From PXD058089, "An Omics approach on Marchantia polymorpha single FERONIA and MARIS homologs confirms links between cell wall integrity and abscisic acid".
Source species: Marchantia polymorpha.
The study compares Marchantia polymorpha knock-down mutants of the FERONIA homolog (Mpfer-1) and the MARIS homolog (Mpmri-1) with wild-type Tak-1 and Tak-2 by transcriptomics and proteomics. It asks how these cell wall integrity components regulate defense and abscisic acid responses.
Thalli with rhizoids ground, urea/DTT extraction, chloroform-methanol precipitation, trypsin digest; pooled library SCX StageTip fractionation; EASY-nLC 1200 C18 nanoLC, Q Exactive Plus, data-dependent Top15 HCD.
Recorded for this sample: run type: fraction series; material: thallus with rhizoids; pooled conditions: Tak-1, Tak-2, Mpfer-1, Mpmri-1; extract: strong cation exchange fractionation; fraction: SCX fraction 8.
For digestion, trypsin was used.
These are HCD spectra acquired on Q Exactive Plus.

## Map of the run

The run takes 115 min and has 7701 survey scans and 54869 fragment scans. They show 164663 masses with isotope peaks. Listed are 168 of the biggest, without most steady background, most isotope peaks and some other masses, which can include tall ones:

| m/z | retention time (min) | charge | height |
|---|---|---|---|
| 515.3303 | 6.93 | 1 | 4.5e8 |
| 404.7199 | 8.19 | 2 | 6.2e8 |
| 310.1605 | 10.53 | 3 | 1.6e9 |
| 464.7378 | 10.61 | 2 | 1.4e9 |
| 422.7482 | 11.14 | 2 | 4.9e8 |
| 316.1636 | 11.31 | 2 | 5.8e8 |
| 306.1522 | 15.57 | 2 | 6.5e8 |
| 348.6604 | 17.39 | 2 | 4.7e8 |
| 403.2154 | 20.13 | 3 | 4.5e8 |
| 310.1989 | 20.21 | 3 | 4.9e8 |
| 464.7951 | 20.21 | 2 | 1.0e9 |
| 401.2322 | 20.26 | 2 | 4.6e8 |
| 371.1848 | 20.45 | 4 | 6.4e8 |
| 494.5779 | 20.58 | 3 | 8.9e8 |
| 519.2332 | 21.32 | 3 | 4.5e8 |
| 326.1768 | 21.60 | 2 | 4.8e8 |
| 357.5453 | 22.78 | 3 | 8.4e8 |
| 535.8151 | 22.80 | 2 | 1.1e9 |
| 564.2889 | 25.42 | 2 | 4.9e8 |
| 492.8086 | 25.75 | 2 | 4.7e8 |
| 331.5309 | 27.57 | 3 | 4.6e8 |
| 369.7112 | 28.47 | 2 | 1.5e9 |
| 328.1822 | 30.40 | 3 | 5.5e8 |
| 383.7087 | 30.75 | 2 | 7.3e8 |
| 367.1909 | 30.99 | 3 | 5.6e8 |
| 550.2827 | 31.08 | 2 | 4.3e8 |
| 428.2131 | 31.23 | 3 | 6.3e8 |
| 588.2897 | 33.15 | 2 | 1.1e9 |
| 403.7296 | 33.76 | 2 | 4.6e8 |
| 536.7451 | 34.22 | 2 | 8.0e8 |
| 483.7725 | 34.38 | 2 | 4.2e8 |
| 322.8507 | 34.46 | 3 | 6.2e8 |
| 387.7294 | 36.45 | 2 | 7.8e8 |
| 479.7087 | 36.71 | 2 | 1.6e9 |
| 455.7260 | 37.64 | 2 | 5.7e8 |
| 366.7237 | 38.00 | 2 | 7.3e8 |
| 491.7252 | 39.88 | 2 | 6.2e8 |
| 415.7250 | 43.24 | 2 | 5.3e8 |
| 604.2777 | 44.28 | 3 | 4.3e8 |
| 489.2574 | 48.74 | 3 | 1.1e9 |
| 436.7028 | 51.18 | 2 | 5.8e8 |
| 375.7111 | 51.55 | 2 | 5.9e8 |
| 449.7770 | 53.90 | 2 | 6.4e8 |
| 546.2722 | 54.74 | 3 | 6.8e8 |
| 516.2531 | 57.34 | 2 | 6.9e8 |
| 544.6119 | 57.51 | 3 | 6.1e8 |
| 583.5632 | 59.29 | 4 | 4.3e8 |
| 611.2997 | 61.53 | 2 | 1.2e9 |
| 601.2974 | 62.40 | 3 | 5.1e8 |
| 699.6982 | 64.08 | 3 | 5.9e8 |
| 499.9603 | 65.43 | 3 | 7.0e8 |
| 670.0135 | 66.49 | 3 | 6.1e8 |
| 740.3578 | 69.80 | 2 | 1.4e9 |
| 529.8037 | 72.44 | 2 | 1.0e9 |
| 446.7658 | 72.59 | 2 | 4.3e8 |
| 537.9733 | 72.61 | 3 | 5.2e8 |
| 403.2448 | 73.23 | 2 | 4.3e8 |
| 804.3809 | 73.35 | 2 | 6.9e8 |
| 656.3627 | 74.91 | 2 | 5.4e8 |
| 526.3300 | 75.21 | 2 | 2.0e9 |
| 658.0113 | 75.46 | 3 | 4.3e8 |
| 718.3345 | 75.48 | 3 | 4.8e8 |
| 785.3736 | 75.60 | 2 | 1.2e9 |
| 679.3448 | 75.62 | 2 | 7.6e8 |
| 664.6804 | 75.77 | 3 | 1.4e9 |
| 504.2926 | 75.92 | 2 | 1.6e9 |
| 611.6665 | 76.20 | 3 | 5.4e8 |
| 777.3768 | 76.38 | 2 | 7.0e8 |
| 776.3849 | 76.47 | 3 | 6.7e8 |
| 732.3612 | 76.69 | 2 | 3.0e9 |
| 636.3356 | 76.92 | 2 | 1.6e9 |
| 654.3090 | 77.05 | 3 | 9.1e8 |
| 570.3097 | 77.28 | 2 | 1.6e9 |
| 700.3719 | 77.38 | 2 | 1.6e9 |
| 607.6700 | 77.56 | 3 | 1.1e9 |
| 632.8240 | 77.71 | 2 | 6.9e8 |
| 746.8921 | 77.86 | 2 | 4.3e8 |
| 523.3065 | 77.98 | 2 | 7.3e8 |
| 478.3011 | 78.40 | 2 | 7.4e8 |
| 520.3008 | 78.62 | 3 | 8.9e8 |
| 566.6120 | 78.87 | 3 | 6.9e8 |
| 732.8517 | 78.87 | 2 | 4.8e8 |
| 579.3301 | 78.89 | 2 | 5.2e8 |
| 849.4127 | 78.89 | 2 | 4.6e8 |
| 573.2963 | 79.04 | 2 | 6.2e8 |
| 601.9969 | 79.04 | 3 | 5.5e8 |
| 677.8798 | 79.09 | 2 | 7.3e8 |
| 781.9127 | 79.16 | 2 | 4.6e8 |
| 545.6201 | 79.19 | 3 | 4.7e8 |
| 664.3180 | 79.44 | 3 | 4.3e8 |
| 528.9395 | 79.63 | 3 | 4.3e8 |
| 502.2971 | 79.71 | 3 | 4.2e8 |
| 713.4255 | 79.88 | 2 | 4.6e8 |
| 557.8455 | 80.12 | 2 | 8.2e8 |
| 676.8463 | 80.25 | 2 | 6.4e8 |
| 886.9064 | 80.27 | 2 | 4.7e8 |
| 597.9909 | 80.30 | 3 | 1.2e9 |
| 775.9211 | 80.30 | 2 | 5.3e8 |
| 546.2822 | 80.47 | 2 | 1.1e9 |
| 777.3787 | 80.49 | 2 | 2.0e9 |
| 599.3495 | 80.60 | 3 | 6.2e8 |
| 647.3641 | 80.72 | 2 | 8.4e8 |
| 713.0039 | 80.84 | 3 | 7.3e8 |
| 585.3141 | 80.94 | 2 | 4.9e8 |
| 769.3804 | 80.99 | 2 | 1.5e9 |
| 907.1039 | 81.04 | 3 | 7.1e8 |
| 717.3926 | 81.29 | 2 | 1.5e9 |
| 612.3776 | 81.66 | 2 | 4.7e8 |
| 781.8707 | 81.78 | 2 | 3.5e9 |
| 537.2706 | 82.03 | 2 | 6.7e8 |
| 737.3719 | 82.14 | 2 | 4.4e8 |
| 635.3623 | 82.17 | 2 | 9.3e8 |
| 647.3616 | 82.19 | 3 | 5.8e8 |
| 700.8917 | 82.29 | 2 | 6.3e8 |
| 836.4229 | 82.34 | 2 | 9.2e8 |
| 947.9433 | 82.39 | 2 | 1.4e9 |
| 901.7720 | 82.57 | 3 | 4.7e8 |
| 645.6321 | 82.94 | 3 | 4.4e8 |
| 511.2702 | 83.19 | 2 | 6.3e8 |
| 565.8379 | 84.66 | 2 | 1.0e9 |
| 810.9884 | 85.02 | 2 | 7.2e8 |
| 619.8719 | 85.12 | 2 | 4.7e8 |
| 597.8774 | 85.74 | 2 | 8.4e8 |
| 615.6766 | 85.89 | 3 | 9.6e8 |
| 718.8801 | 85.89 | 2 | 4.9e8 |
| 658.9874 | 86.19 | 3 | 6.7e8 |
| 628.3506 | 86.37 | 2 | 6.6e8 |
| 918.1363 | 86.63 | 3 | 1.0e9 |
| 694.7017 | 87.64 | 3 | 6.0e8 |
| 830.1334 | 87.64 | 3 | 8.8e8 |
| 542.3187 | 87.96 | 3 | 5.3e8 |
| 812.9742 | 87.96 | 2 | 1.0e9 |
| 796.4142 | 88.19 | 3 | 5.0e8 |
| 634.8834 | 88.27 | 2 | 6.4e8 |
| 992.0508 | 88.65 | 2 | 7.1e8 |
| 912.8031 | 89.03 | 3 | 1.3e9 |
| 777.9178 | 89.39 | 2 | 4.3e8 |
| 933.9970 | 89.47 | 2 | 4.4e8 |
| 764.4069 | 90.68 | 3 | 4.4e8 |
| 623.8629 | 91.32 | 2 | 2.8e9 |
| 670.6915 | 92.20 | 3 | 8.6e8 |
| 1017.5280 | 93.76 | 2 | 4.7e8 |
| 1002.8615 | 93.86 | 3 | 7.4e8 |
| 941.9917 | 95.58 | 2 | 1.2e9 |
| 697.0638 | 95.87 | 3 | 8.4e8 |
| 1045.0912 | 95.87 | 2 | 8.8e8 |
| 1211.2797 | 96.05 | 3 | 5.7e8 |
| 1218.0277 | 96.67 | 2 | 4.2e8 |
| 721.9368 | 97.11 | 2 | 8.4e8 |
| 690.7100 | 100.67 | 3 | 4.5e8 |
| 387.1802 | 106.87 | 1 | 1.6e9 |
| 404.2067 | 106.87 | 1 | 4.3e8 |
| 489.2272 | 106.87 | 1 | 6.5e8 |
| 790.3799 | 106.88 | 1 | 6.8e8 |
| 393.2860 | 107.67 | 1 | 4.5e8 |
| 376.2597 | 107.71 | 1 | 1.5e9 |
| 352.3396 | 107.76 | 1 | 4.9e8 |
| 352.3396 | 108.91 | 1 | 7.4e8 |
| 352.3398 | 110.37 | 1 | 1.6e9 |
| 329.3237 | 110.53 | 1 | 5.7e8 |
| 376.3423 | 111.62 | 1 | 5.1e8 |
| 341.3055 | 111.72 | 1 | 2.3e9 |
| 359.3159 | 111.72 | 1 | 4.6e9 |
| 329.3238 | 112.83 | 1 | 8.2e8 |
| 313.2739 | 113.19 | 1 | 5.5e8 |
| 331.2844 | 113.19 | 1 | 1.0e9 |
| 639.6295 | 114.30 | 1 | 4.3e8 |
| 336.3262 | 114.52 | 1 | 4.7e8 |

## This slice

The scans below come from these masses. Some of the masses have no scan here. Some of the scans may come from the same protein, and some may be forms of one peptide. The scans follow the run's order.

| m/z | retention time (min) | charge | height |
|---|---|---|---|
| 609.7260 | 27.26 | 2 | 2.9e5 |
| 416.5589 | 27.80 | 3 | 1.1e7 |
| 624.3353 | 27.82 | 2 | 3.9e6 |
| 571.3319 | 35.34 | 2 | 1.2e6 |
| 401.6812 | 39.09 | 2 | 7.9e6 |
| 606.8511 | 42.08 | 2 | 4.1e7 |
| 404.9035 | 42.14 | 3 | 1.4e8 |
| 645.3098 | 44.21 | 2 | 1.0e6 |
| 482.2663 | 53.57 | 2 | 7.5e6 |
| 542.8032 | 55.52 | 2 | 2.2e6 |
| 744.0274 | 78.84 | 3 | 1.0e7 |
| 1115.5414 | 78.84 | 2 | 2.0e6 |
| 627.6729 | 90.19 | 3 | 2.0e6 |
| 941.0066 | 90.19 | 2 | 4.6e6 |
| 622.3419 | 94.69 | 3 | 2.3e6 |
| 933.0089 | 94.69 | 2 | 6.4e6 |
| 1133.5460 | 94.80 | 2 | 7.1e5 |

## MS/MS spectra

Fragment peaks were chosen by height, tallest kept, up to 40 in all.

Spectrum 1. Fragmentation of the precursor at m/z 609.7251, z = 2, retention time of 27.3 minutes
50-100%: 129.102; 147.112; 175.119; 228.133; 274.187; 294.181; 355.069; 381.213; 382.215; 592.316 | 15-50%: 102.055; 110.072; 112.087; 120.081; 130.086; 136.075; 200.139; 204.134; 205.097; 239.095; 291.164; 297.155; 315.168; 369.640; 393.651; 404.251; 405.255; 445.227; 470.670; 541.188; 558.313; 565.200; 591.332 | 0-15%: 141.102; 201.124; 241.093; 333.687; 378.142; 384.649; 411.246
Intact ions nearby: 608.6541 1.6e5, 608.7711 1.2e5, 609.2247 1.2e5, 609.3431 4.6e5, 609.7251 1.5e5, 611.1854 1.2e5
Interpretation: unassigned

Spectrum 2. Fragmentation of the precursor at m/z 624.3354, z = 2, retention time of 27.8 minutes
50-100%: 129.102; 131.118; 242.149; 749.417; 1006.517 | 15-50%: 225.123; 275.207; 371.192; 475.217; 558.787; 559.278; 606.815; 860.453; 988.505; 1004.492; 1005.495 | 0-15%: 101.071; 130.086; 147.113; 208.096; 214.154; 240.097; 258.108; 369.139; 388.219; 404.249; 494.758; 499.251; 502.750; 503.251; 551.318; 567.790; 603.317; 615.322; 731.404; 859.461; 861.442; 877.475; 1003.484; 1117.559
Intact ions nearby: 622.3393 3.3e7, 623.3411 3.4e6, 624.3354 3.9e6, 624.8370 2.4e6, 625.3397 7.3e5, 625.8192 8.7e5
Interpretation: LQEQPTFEKK
Confidence in the match: 0.99
Source protein: TCTP domain-containing protein (MARPO_0025s0074, A0A2R6XB87)
Interpreted peaks: 147.113 [y1 +K], 275.207 [y2 +K], 404.249 [y3 +E], 551.318 [y4 +F], 749.417 [y6 +PT], 877.475 [y7 +Q], 1006.517 [y8 +E], 567.790 [y9(2+) +Q], 242.149 [b2 +LQ], 371.192 [b3 +E], 499.251 [b4 +Q], 129.102 [y1-H2O], 130.086 [y1-NH3], 731.404 [y6-H2O], 859.461 [y7-H2O], 860.453 [y7-NH3], 988.505 [y8-H2O], 494.758 [y8-H2O(2+)], 1117.559 [y9-NH3], 558.787 [y9-H2O(2+)], 559.278 [y9-NH3(2+)], 225.123 [b2-NH3], 214.154 [a2], 615.322 [prec-H2O(2+)], 240.097 [QE-H2O internal], 258.108 [QE internal], 475.217 [PTFE internal], 603.317 [PTFEK internal], 101.071 [imm Q]

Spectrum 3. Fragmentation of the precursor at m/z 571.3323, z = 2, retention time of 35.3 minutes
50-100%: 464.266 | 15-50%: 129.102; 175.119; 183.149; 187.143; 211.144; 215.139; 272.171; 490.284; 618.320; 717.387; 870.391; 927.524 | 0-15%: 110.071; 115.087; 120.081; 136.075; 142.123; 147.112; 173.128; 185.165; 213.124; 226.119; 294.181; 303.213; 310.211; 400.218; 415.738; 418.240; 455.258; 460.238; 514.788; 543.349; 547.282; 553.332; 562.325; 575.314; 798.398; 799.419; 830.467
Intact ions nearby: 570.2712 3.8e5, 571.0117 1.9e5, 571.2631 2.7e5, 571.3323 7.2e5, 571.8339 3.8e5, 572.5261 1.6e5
Interpretation: LTPLVAEDRK
Confidence in the match: 0.99
Source protein: TCTP domain-containing protein (MARPO_0025s0074, A0A2R6XB87)
Interpreted peaks: 147.112 [y1 +K], 303.213 [y2 +R], 418.240 [y3 +D], 547.282 [y4 +E], 618.320 [y5 +A], 717.387 [y6 +V], 830.467 [y7 +L], 415.738 [y7(2+)], 927.524 [y8 +P], 464.266 [y8(2+)], 514.788 [y9(2+) +T], 215.139 [b2 +LT], 129.102 [y1-H2O], 455.258 [y8-H2O(2+)], 294.181 [b3-H2O], 187.143 [a2], 562.325 [prec-H2O(2+)], 183.149 [PL-CO internal], 211.144 [PL internal], 310.211 [PLV internal]

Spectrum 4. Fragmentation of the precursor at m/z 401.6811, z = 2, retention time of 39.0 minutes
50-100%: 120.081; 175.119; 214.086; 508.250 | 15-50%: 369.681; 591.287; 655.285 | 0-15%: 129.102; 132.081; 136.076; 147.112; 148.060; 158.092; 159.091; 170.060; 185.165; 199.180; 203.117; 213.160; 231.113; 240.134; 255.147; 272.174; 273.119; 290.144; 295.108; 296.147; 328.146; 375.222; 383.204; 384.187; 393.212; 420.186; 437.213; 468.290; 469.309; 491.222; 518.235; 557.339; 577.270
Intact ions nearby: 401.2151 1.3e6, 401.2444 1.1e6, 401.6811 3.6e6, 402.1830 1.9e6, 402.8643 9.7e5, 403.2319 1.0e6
Interpretation: unassigned

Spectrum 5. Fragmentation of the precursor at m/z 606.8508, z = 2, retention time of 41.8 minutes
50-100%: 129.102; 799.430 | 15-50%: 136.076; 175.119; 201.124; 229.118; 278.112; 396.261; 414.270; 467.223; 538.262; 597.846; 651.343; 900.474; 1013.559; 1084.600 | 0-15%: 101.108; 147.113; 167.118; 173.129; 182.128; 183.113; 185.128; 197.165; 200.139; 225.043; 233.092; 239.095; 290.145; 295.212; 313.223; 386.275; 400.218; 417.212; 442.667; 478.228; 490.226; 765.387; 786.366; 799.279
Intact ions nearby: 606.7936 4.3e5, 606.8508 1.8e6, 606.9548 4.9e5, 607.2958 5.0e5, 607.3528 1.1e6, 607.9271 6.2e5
Interpretation: KALTPLVAEDR
Confidence in the match: 0.99
Source protein: TCTP domain-containing protein (MARPO_0025s0074, A0A2R6XB87)
Interpreted peaks: 175.119 [y1 +R], 290.145 [y2 +D], 490.226 [y4 +AE], 799.430 [y7 +PLV], 400.218 [y7(2+)], 900.474 [y8 +T], 1013.559 [y9 +L], 1084.600 [y10 +A], 200.139 [b2 +KA], 313.223 [b3 +L], 414.270 [b4 +T], 182.128 [b2-H2O], 183.113 [b2-NH3], 295.212 [b3-H2O], 396.261 [b4-H2O], 101.108 [a1], 386.275 [a4], 597.846 [prec-H2O(2+)], 185.128 [AL internal]

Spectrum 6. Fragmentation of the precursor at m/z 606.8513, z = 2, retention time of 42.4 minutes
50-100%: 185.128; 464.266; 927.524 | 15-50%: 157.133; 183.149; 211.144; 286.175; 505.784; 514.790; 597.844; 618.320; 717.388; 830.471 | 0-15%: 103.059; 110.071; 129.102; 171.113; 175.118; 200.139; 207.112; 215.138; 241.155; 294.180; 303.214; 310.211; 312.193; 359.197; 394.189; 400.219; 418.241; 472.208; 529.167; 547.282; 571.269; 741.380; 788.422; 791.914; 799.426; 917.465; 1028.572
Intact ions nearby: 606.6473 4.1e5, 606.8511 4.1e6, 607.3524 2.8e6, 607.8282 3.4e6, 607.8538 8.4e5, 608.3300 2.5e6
Relative to scan 3, the neutral mass is about 71.04 Da heavier. Shared peaks include scan 3's y3, y4, y5, y6, y7, y8, y8(2+) and y9(2+). Shifted by that mass: scan 3's b2 to 286.175 (b3 here).
Interpretation: ALTPLVAEDRK
Confidence in the match: 0.99
Source protein: TCTP domain-containing protein (MARPO_0025s0074, A0A2R6XB87)
Interpreted peaks: 303.214 [y2 +RK], 418.241 [y3 +D], 547.282 [y4 +E], 618.320 [y5 +A], 717.388 [y6 +V], 359.197 [y6(2+)], 830.471 [y7 +L], 927.524 [y8 +P], 464.266 [y8(2+)], 1028.572 [y9 +T], 514.790 [y9(2+)], 185.128 [b2 +AL], 286.175 [b3 +T], 129.102 [y1-H2O], 505.784 [y9-H2O(2+)], 157.133 [a2], 597.844 [prec-H2O(2+)], 171.113 [VA internal], 183.149 [PL-CO internal], 211.144 [PL internal], 215.138 [LT internal], 294.180 [LTP-H2O internal], 310.211 [PLV internal], 312.193 [LTP internal]

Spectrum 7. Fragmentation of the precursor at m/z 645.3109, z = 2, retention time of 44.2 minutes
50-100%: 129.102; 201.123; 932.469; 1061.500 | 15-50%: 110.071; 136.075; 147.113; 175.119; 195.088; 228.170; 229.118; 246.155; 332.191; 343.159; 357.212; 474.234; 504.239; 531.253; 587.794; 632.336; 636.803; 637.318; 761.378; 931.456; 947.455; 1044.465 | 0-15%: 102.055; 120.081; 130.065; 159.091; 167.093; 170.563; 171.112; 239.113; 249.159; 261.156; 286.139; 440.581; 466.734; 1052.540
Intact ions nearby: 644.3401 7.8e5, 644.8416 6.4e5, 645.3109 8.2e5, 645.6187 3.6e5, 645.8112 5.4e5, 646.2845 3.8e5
Interpretation: DLNWEKEEAR
Confidence in the match: 0.99
Source protein: Peptidoglycan binding-like domain-containing protein (Mp_3g16290, A0AAF6B1D9)
Interpreted peaks: 175.119 [y1 +R], 246.155 [y2 +A], 504.239 [y4 +EE], 632.336 [y5 +K], 761.378 [y6 +E], 947.455 [y7 +W], 474.234 [y7(2+)], 1061.500 [y8 +N], 531.253 [y8(2+)], 587.794 [y9(2+) +L], 229.118 [b2 +DL], 343.159 [b3 +N], 1044.465 [b8], 201.123 [a2], 102.055 [imm E], 159.091 [imm W]

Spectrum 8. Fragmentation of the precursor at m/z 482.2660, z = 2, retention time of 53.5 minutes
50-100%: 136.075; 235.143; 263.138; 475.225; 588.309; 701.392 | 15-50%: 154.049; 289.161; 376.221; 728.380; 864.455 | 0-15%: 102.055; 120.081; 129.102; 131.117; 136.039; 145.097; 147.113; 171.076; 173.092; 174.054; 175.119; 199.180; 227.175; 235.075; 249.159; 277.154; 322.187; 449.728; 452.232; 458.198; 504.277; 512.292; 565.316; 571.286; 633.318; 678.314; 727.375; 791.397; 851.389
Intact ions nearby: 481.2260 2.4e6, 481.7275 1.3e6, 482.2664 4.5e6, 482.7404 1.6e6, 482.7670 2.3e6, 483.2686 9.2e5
Interpretation: VYLLGENR
Confidence in the match: 0.99
Source protein: Peptidoglycan binding-like domain-containing protein (Mp_3g16290, A0AAF6B1D9)
Interpreted peaks: 175.119 [y1 +R], 289.161 [y2 +N], 475.225 [y4 +GE], 588.309 [y5 +L], 701.392 [y6 +L], 864.455 [y7 +Y], 263.138 [b2 +VY], 376.221 [b3 +L], 458.198 [y4-NH3], 571.286 [y5-NH3], 235.143 [a2], 199.180 [LL-CO internal], 227.175 [LL internal], 249.159 [YL-CO internal], 277.154 [YL internal], 102.055 [imm E], 136.075 [imm Y]

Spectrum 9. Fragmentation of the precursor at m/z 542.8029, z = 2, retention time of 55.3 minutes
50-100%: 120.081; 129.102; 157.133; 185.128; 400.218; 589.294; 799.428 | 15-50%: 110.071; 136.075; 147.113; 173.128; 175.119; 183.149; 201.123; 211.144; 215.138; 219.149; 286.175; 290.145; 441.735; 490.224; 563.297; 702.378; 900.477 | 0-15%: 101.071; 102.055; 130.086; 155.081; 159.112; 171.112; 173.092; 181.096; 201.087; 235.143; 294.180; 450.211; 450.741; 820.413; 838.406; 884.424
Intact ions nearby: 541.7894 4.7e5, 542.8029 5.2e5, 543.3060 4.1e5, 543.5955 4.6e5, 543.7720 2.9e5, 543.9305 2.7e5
Compared with scan 5, the neutral mass is about 128.10 Da lighter. Shared peaks include that scan's y1, y2, y4, y7, y7(2+) and y8. Moved by the same mass: that scan's b3 to 185.128 (b2 here), b4 to 286.175 (b3 here).
Interpretation: ALTPLVAEDR
Confidence in the match: 0.99
Source protein: TCTP domain-containing protein (MARPO_0025s0074, A0A2R6XB87)
Interpreted peaks: 175.119 [y1 +R], 290.145 [y2 +D], 490.224 [y4 +AE], 589.294 [y5 +V], 702.378 [y6 +L], 799.428 [y7 +P], 400.218 [y7(2+)], 900.477 [y8 +T], 450.741 [y8(2+)], 185.128 [b2 +AL], 286.175 [b3 +T], 441.735 [y8-H2O(2+)], 157.133 [a2], 171.112 [VA internal], 173.092 [AE-CO internal], 183.149 [PL-CO internal], 201.087 [AE internal], 211.144 [PL internal], 215.138 [LT internal], 102.055 [imm E]

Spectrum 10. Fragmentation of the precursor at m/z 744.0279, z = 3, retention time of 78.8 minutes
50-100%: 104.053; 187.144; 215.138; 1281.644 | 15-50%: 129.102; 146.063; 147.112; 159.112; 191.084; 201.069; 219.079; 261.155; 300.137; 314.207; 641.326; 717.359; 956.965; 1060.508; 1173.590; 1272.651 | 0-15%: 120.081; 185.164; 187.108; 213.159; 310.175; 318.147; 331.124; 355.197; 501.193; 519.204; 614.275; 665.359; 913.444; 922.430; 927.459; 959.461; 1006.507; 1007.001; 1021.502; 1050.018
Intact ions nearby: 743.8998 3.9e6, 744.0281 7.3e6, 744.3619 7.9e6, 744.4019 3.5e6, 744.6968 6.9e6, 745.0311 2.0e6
Interpretation: MSVSTDNTIPEKFDFSAVNK
Confidence in the match: 0.90
Source protein: Chalcone-flavonone isomerase family protein (AXG93_606s1040, A0A176VJG8)
Interpreted peaks: 147.112 [y1 +K], 261.155 [y2 +N], 665.359 [y6], 927.459 [y8 +FD], 1281.644 [y11 +PEK], 641.326 [y11(2+)], 913.444 [y16(2+)], 956.965 [y17(2+) +S], 1006.507 [y18(2+) +V], 1050.018 [y19(2+) +S], 219.079 [b2 +MS], 318.147 [b3 +V], 129.102 [y1-H2O], 201.069 [b2-H2O], 300.137 [b3-H2O], 191.084 [a2], 159.112 [SV-CO internal], 187.108 [SV internal], 331.124 [TDN internal], 355.197 [PEK internal], 104.053 [imm M], 120.081 [imm F], 1007.001 [y18(2+) iso1]
Likely interfering peptide: TLVLTNQPYFYK/2 at m/z 743.90, with 215.138 [b2], 310.175 [y2], 314.207 [b3], 717.359 [y5], 959.461 [y7], 1060.508 [y8], 1173.590 [y9], 1272.651 [y10]

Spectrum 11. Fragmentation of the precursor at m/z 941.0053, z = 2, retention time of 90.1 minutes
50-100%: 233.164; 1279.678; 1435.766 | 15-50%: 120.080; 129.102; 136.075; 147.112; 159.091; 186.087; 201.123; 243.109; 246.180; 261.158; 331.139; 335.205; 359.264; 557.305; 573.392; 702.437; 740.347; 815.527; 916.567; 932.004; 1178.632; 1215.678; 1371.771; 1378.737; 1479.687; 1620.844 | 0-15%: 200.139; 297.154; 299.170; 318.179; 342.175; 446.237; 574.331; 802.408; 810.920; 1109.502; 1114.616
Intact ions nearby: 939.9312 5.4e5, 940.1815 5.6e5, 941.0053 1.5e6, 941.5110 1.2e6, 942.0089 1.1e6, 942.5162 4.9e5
Interpretation: FLGQGVTDM[Oxidation]TIETILVK
Confidence in the match: 0.99
Source protein: Chalcone-flavonone isomerase family protein (AXG93_606s1040, A0A176VJG8)
Interpreted peaks: 147.112 [y1 +K], 246.180 [y2 +V], 359.264 [y3 +L], 573.392 [y5 +TI], 702.437 [y6 +E], 815.527 [y7 +I], 916.567 [y8 +T], 1178.632 [y10 +DM[Oxidation]], 1279.678 [y11 +T], 1378.737 [y12 +V], 1435.766 [y13 +G], 1620.844 [y15 +GQ], 810.920 [y15(2+)], 261.158 [b2 +FL], 318.179 [b3 +G], 446.237 [b4 +Q], 129.102 [y1-H2O], 1215.678 [y11-CH4SO], 1371.771 [y13-CH4SO], 802.408 [y15-NH3(2+)], 233.164 [a2], 932.004 [prec-H2O(2+)], 186.087 [GQ internal], 201.123 [VT internal], 243.109 [GQG internal], 299.170 [LGQ internal], 342.175 [GQGV internal], 120.080 [imm F]

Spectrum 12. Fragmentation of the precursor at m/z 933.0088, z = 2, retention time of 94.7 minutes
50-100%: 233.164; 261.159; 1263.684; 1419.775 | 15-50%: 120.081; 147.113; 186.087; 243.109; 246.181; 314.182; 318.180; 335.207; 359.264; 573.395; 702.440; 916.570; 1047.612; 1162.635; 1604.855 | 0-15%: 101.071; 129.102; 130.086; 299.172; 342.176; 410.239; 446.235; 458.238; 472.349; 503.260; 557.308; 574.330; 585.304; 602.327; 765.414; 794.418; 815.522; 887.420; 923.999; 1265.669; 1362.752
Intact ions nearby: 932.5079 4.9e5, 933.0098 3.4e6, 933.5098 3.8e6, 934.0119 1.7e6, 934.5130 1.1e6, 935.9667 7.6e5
Against scan 11, this peptide measures about 15.99 Da lighter. Recurring here: that scan's b4, y1, y2, y3, y5, y6, y7 and y8. Moved by the same mass: that scan's y10 to 1162.635, y11 to 1263.684, y12 to 1362.752, y13 to 1419.775, y15 to 1604.855.
Interpretation: FLGQGVTDMTIETILVK
Confidence in the match: 0.99
Source protein: Chalcone-flavonone isomerase family protein (AXG93_606s1040, A0A176VJG8)
Interpreted peaks: 147.113 [y1 +K], 246.181 [y2 +V], 359.264 [y3 +L], 472.349 [y4 +I], 573.395 [y5 +T], 702.440 [y6 +E], 815.522 [y7 +I], 916.570 [y8 +T], 1047.612 [y9 +M], 1162.635 [y10 +D], 1263.684 [y11 +T], 1362.752 [y12 +V], 1419.775 [y13 +G], 1604.855 [y15 +GQ], 261.159 [b2 +FL], 318.180 [b3 +G], 446.235 [b4 +Q], 503.260 [b5 +G], 602.327 [b6 +V], 129.102 [y1-H2O], 130.086 [y1-NH3], 765.414 [y14-H2O(2+)], 794.418 [y15-NH3(2+)], 585.304 [b6-NH3], 233.164 [a2], 574.330 [a6], 923.999 [prec-H2O(2+)], 186.087 [GQ internal], 243.109 [GQG internal], 299.172 [LGQ internal], 342.176 [GQGV internal], 101.071 [imm Q], 120.081 [imm F]

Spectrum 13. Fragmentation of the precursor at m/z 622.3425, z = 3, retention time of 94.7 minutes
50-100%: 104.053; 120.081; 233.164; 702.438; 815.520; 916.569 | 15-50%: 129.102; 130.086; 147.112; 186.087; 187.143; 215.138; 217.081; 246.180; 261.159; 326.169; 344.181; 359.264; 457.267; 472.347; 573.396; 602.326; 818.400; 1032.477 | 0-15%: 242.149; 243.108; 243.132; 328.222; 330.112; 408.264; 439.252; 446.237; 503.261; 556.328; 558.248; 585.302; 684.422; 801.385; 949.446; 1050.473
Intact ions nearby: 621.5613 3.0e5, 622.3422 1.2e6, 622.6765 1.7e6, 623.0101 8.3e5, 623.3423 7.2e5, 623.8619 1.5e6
Same neutral mass as scan 12, in a different charge state and at about the same time. Recurring here: scan 12's y1, y2, y3, y4, y5, y6, y7 and y8.
Interpretation: FLGQGVTDMTIETILVK
Confidence in the match: 0.99
Source protein: Chalcone-flavonone isomerase family protein (AXG93_606s1040, A0A176VJG8)
Interpreted peaks: 147.112 [y1 +K], 246.180 [y2 +V], 359.264 [y3 +L], 472.347 [y4 +I], 573.396 [y5 +T], 702.438 [y6 +E], 815.520 [y7 +I], 408.264 [y7(2+)], 916.569 [y8 +T], 261.159 [b2 +FL], 446.237 [b4 +GQ], 503.261 [b5 +G], 602.326 [b6 +V], 818.400 [b8 +TD], 949.446 [b9 +M], 129.102 [y1-H2O], 130.086 [y1-NH3], 684.422 [y6-H2O], 585.302 [b6-NH3], 1032.477 [b10-H2O], 233.164 [a2], 186.087 [GQ internal], 187.143 [TI-CO internal], 215.138 [TI internal], 217.081 [TD internal], 243.108 [GQG internal], 243.132 [IE internal], 326.169 [TIE-H2O internal], 328.222 [TIL internal], 344.181 [TIE internal], 457.267 [IETI internal], 104.053 [imm M], 120.081 [imm F]

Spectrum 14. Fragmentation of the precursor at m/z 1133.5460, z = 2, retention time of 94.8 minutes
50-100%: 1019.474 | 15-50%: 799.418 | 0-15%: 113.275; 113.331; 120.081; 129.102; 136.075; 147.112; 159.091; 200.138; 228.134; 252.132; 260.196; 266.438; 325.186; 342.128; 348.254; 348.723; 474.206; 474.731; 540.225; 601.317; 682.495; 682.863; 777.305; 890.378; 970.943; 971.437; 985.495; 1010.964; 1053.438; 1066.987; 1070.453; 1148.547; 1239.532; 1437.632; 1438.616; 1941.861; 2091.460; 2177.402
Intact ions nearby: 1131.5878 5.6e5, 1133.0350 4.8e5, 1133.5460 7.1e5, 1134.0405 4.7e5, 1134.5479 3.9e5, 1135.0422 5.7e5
Interpretation: NLPPGSC[Carbamidomethyl]MFIYWPTPDEIK picked at isotope +1
Confidence in the match: 0.90
Source protein: Chalcone-flavonone isomerase family protein (AXG93_606s1040, A0A176VJG8)
Interpreted peaks: 147.112 [y1 +K], 260.196 [y2 +I], 601.317 [y5 +PDE], 799.418 [y7 +PT], 985.495 [y8 +W], 970.943 [y16(2+)], 1019.474 [y17(2+) +P], 228.134 [b2 +NL], 325.186 [b3 +P], 129.102 [y1-H2O], 1010.964 [y17-NH3(2+)], 200.138 [a2], 252.132 [PPG internal], 342.128 [PDE internal], 540.225 [PTPDE internal], 120.081 [imm F], 136.075 [imm Y], 159.091 [imm W], 971.437 [y16(2+) iso1]

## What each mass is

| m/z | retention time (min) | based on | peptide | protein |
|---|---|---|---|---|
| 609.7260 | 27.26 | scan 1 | unknown | - |
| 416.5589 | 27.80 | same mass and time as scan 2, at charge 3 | LQEQPTFEKK | TCTP domain-containing protein (A0A2R6XB87) |
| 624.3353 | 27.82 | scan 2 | LQEQPTFEKK | TCTP domain-containing protein (A0A2R6XB87) |
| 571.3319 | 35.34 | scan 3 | LTPLVAEDRK | TCTP domain-containing protein (A0A2R6XB87) |
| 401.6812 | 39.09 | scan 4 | unknown | - |
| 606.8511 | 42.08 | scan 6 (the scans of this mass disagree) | ALTPLVAEDRK | TCTP domain-containing protein (A0A2R6XB87) |
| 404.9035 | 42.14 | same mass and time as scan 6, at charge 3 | ALTPLVAEDRK | TCTP domain-containing protein (A0A2R6XB87) |
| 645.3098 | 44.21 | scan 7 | DLNWEKEEAR | Peptidoglycan binding-like domain-containing protein (A0AAF6B1D9) |
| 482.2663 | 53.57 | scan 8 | VYLLGENR | Peptidoglycan binding-like domain-containing protein (A0AAF6B1D9) |
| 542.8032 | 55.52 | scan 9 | ALTPLVAEDR | TCTP domain-containing protein (A0A2R6XB87) |
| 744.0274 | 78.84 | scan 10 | MSVSTDNTIPEKFDFSAVNK | Chalcone-flavonone isomerase family protein (A0A176VJG8) |
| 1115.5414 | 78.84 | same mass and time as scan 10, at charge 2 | MSVSTDNTIPEKFDFSAVNK | Chalcone-flavonone isomerase family protein (A0A176VJG8) |
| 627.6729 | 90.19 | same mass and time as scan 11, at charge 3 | FLGQGVTDM[Oxidation]TIETILVK | Chalcone-flavonone isomerase family protein (A0A176VJG8) |
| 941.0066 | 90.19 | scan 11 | FLGQGVTDM[Oxidation]TIETILVK | Chalcone-flavonone isomerase family protein (A0A176VJG8) |
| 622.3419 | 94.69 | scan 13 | FLGQGVTDMTIETILVK | Chalcone-flavonone isomerase family protein (A0A176VJG8) |
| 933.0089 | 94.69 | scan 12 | FLGQGVTDMTIETILVK | Chalcone-flavonone isomerase family protein (A0A176VJG8) |
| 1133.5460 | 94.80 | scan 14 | NLPPGSC[Carbamidomethyl]MFIYWPTPDEIK picked at isotope +1 | Chalcone-flavonone isomerase family protein (A0A176VJG8) |

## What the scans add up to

- Scans 2, 3, 5, 6 and 9: 5 peptides of TCTP domain-containing protein (MARPO_0025s0074, A0A2R6XB87). These scans cover residues 76-85 and 96-107 of its 168 residues.
- Scans 7 and 8: 2 peptides of Peptidoglycan binding-like domain-containing protein (Mp_3g16290, A0AAF6B1D9). These scans cover residues 71-80 and 397-404 of its 492 residues.
- Scans 10, 11, 12, 13 and 14: 3 peptides of Chalcone-flavonone isomerase family protein (AXG93_606s1040, A0A176VJG8). These scans cover residues 52-68 and 165-203 of its 236 residues.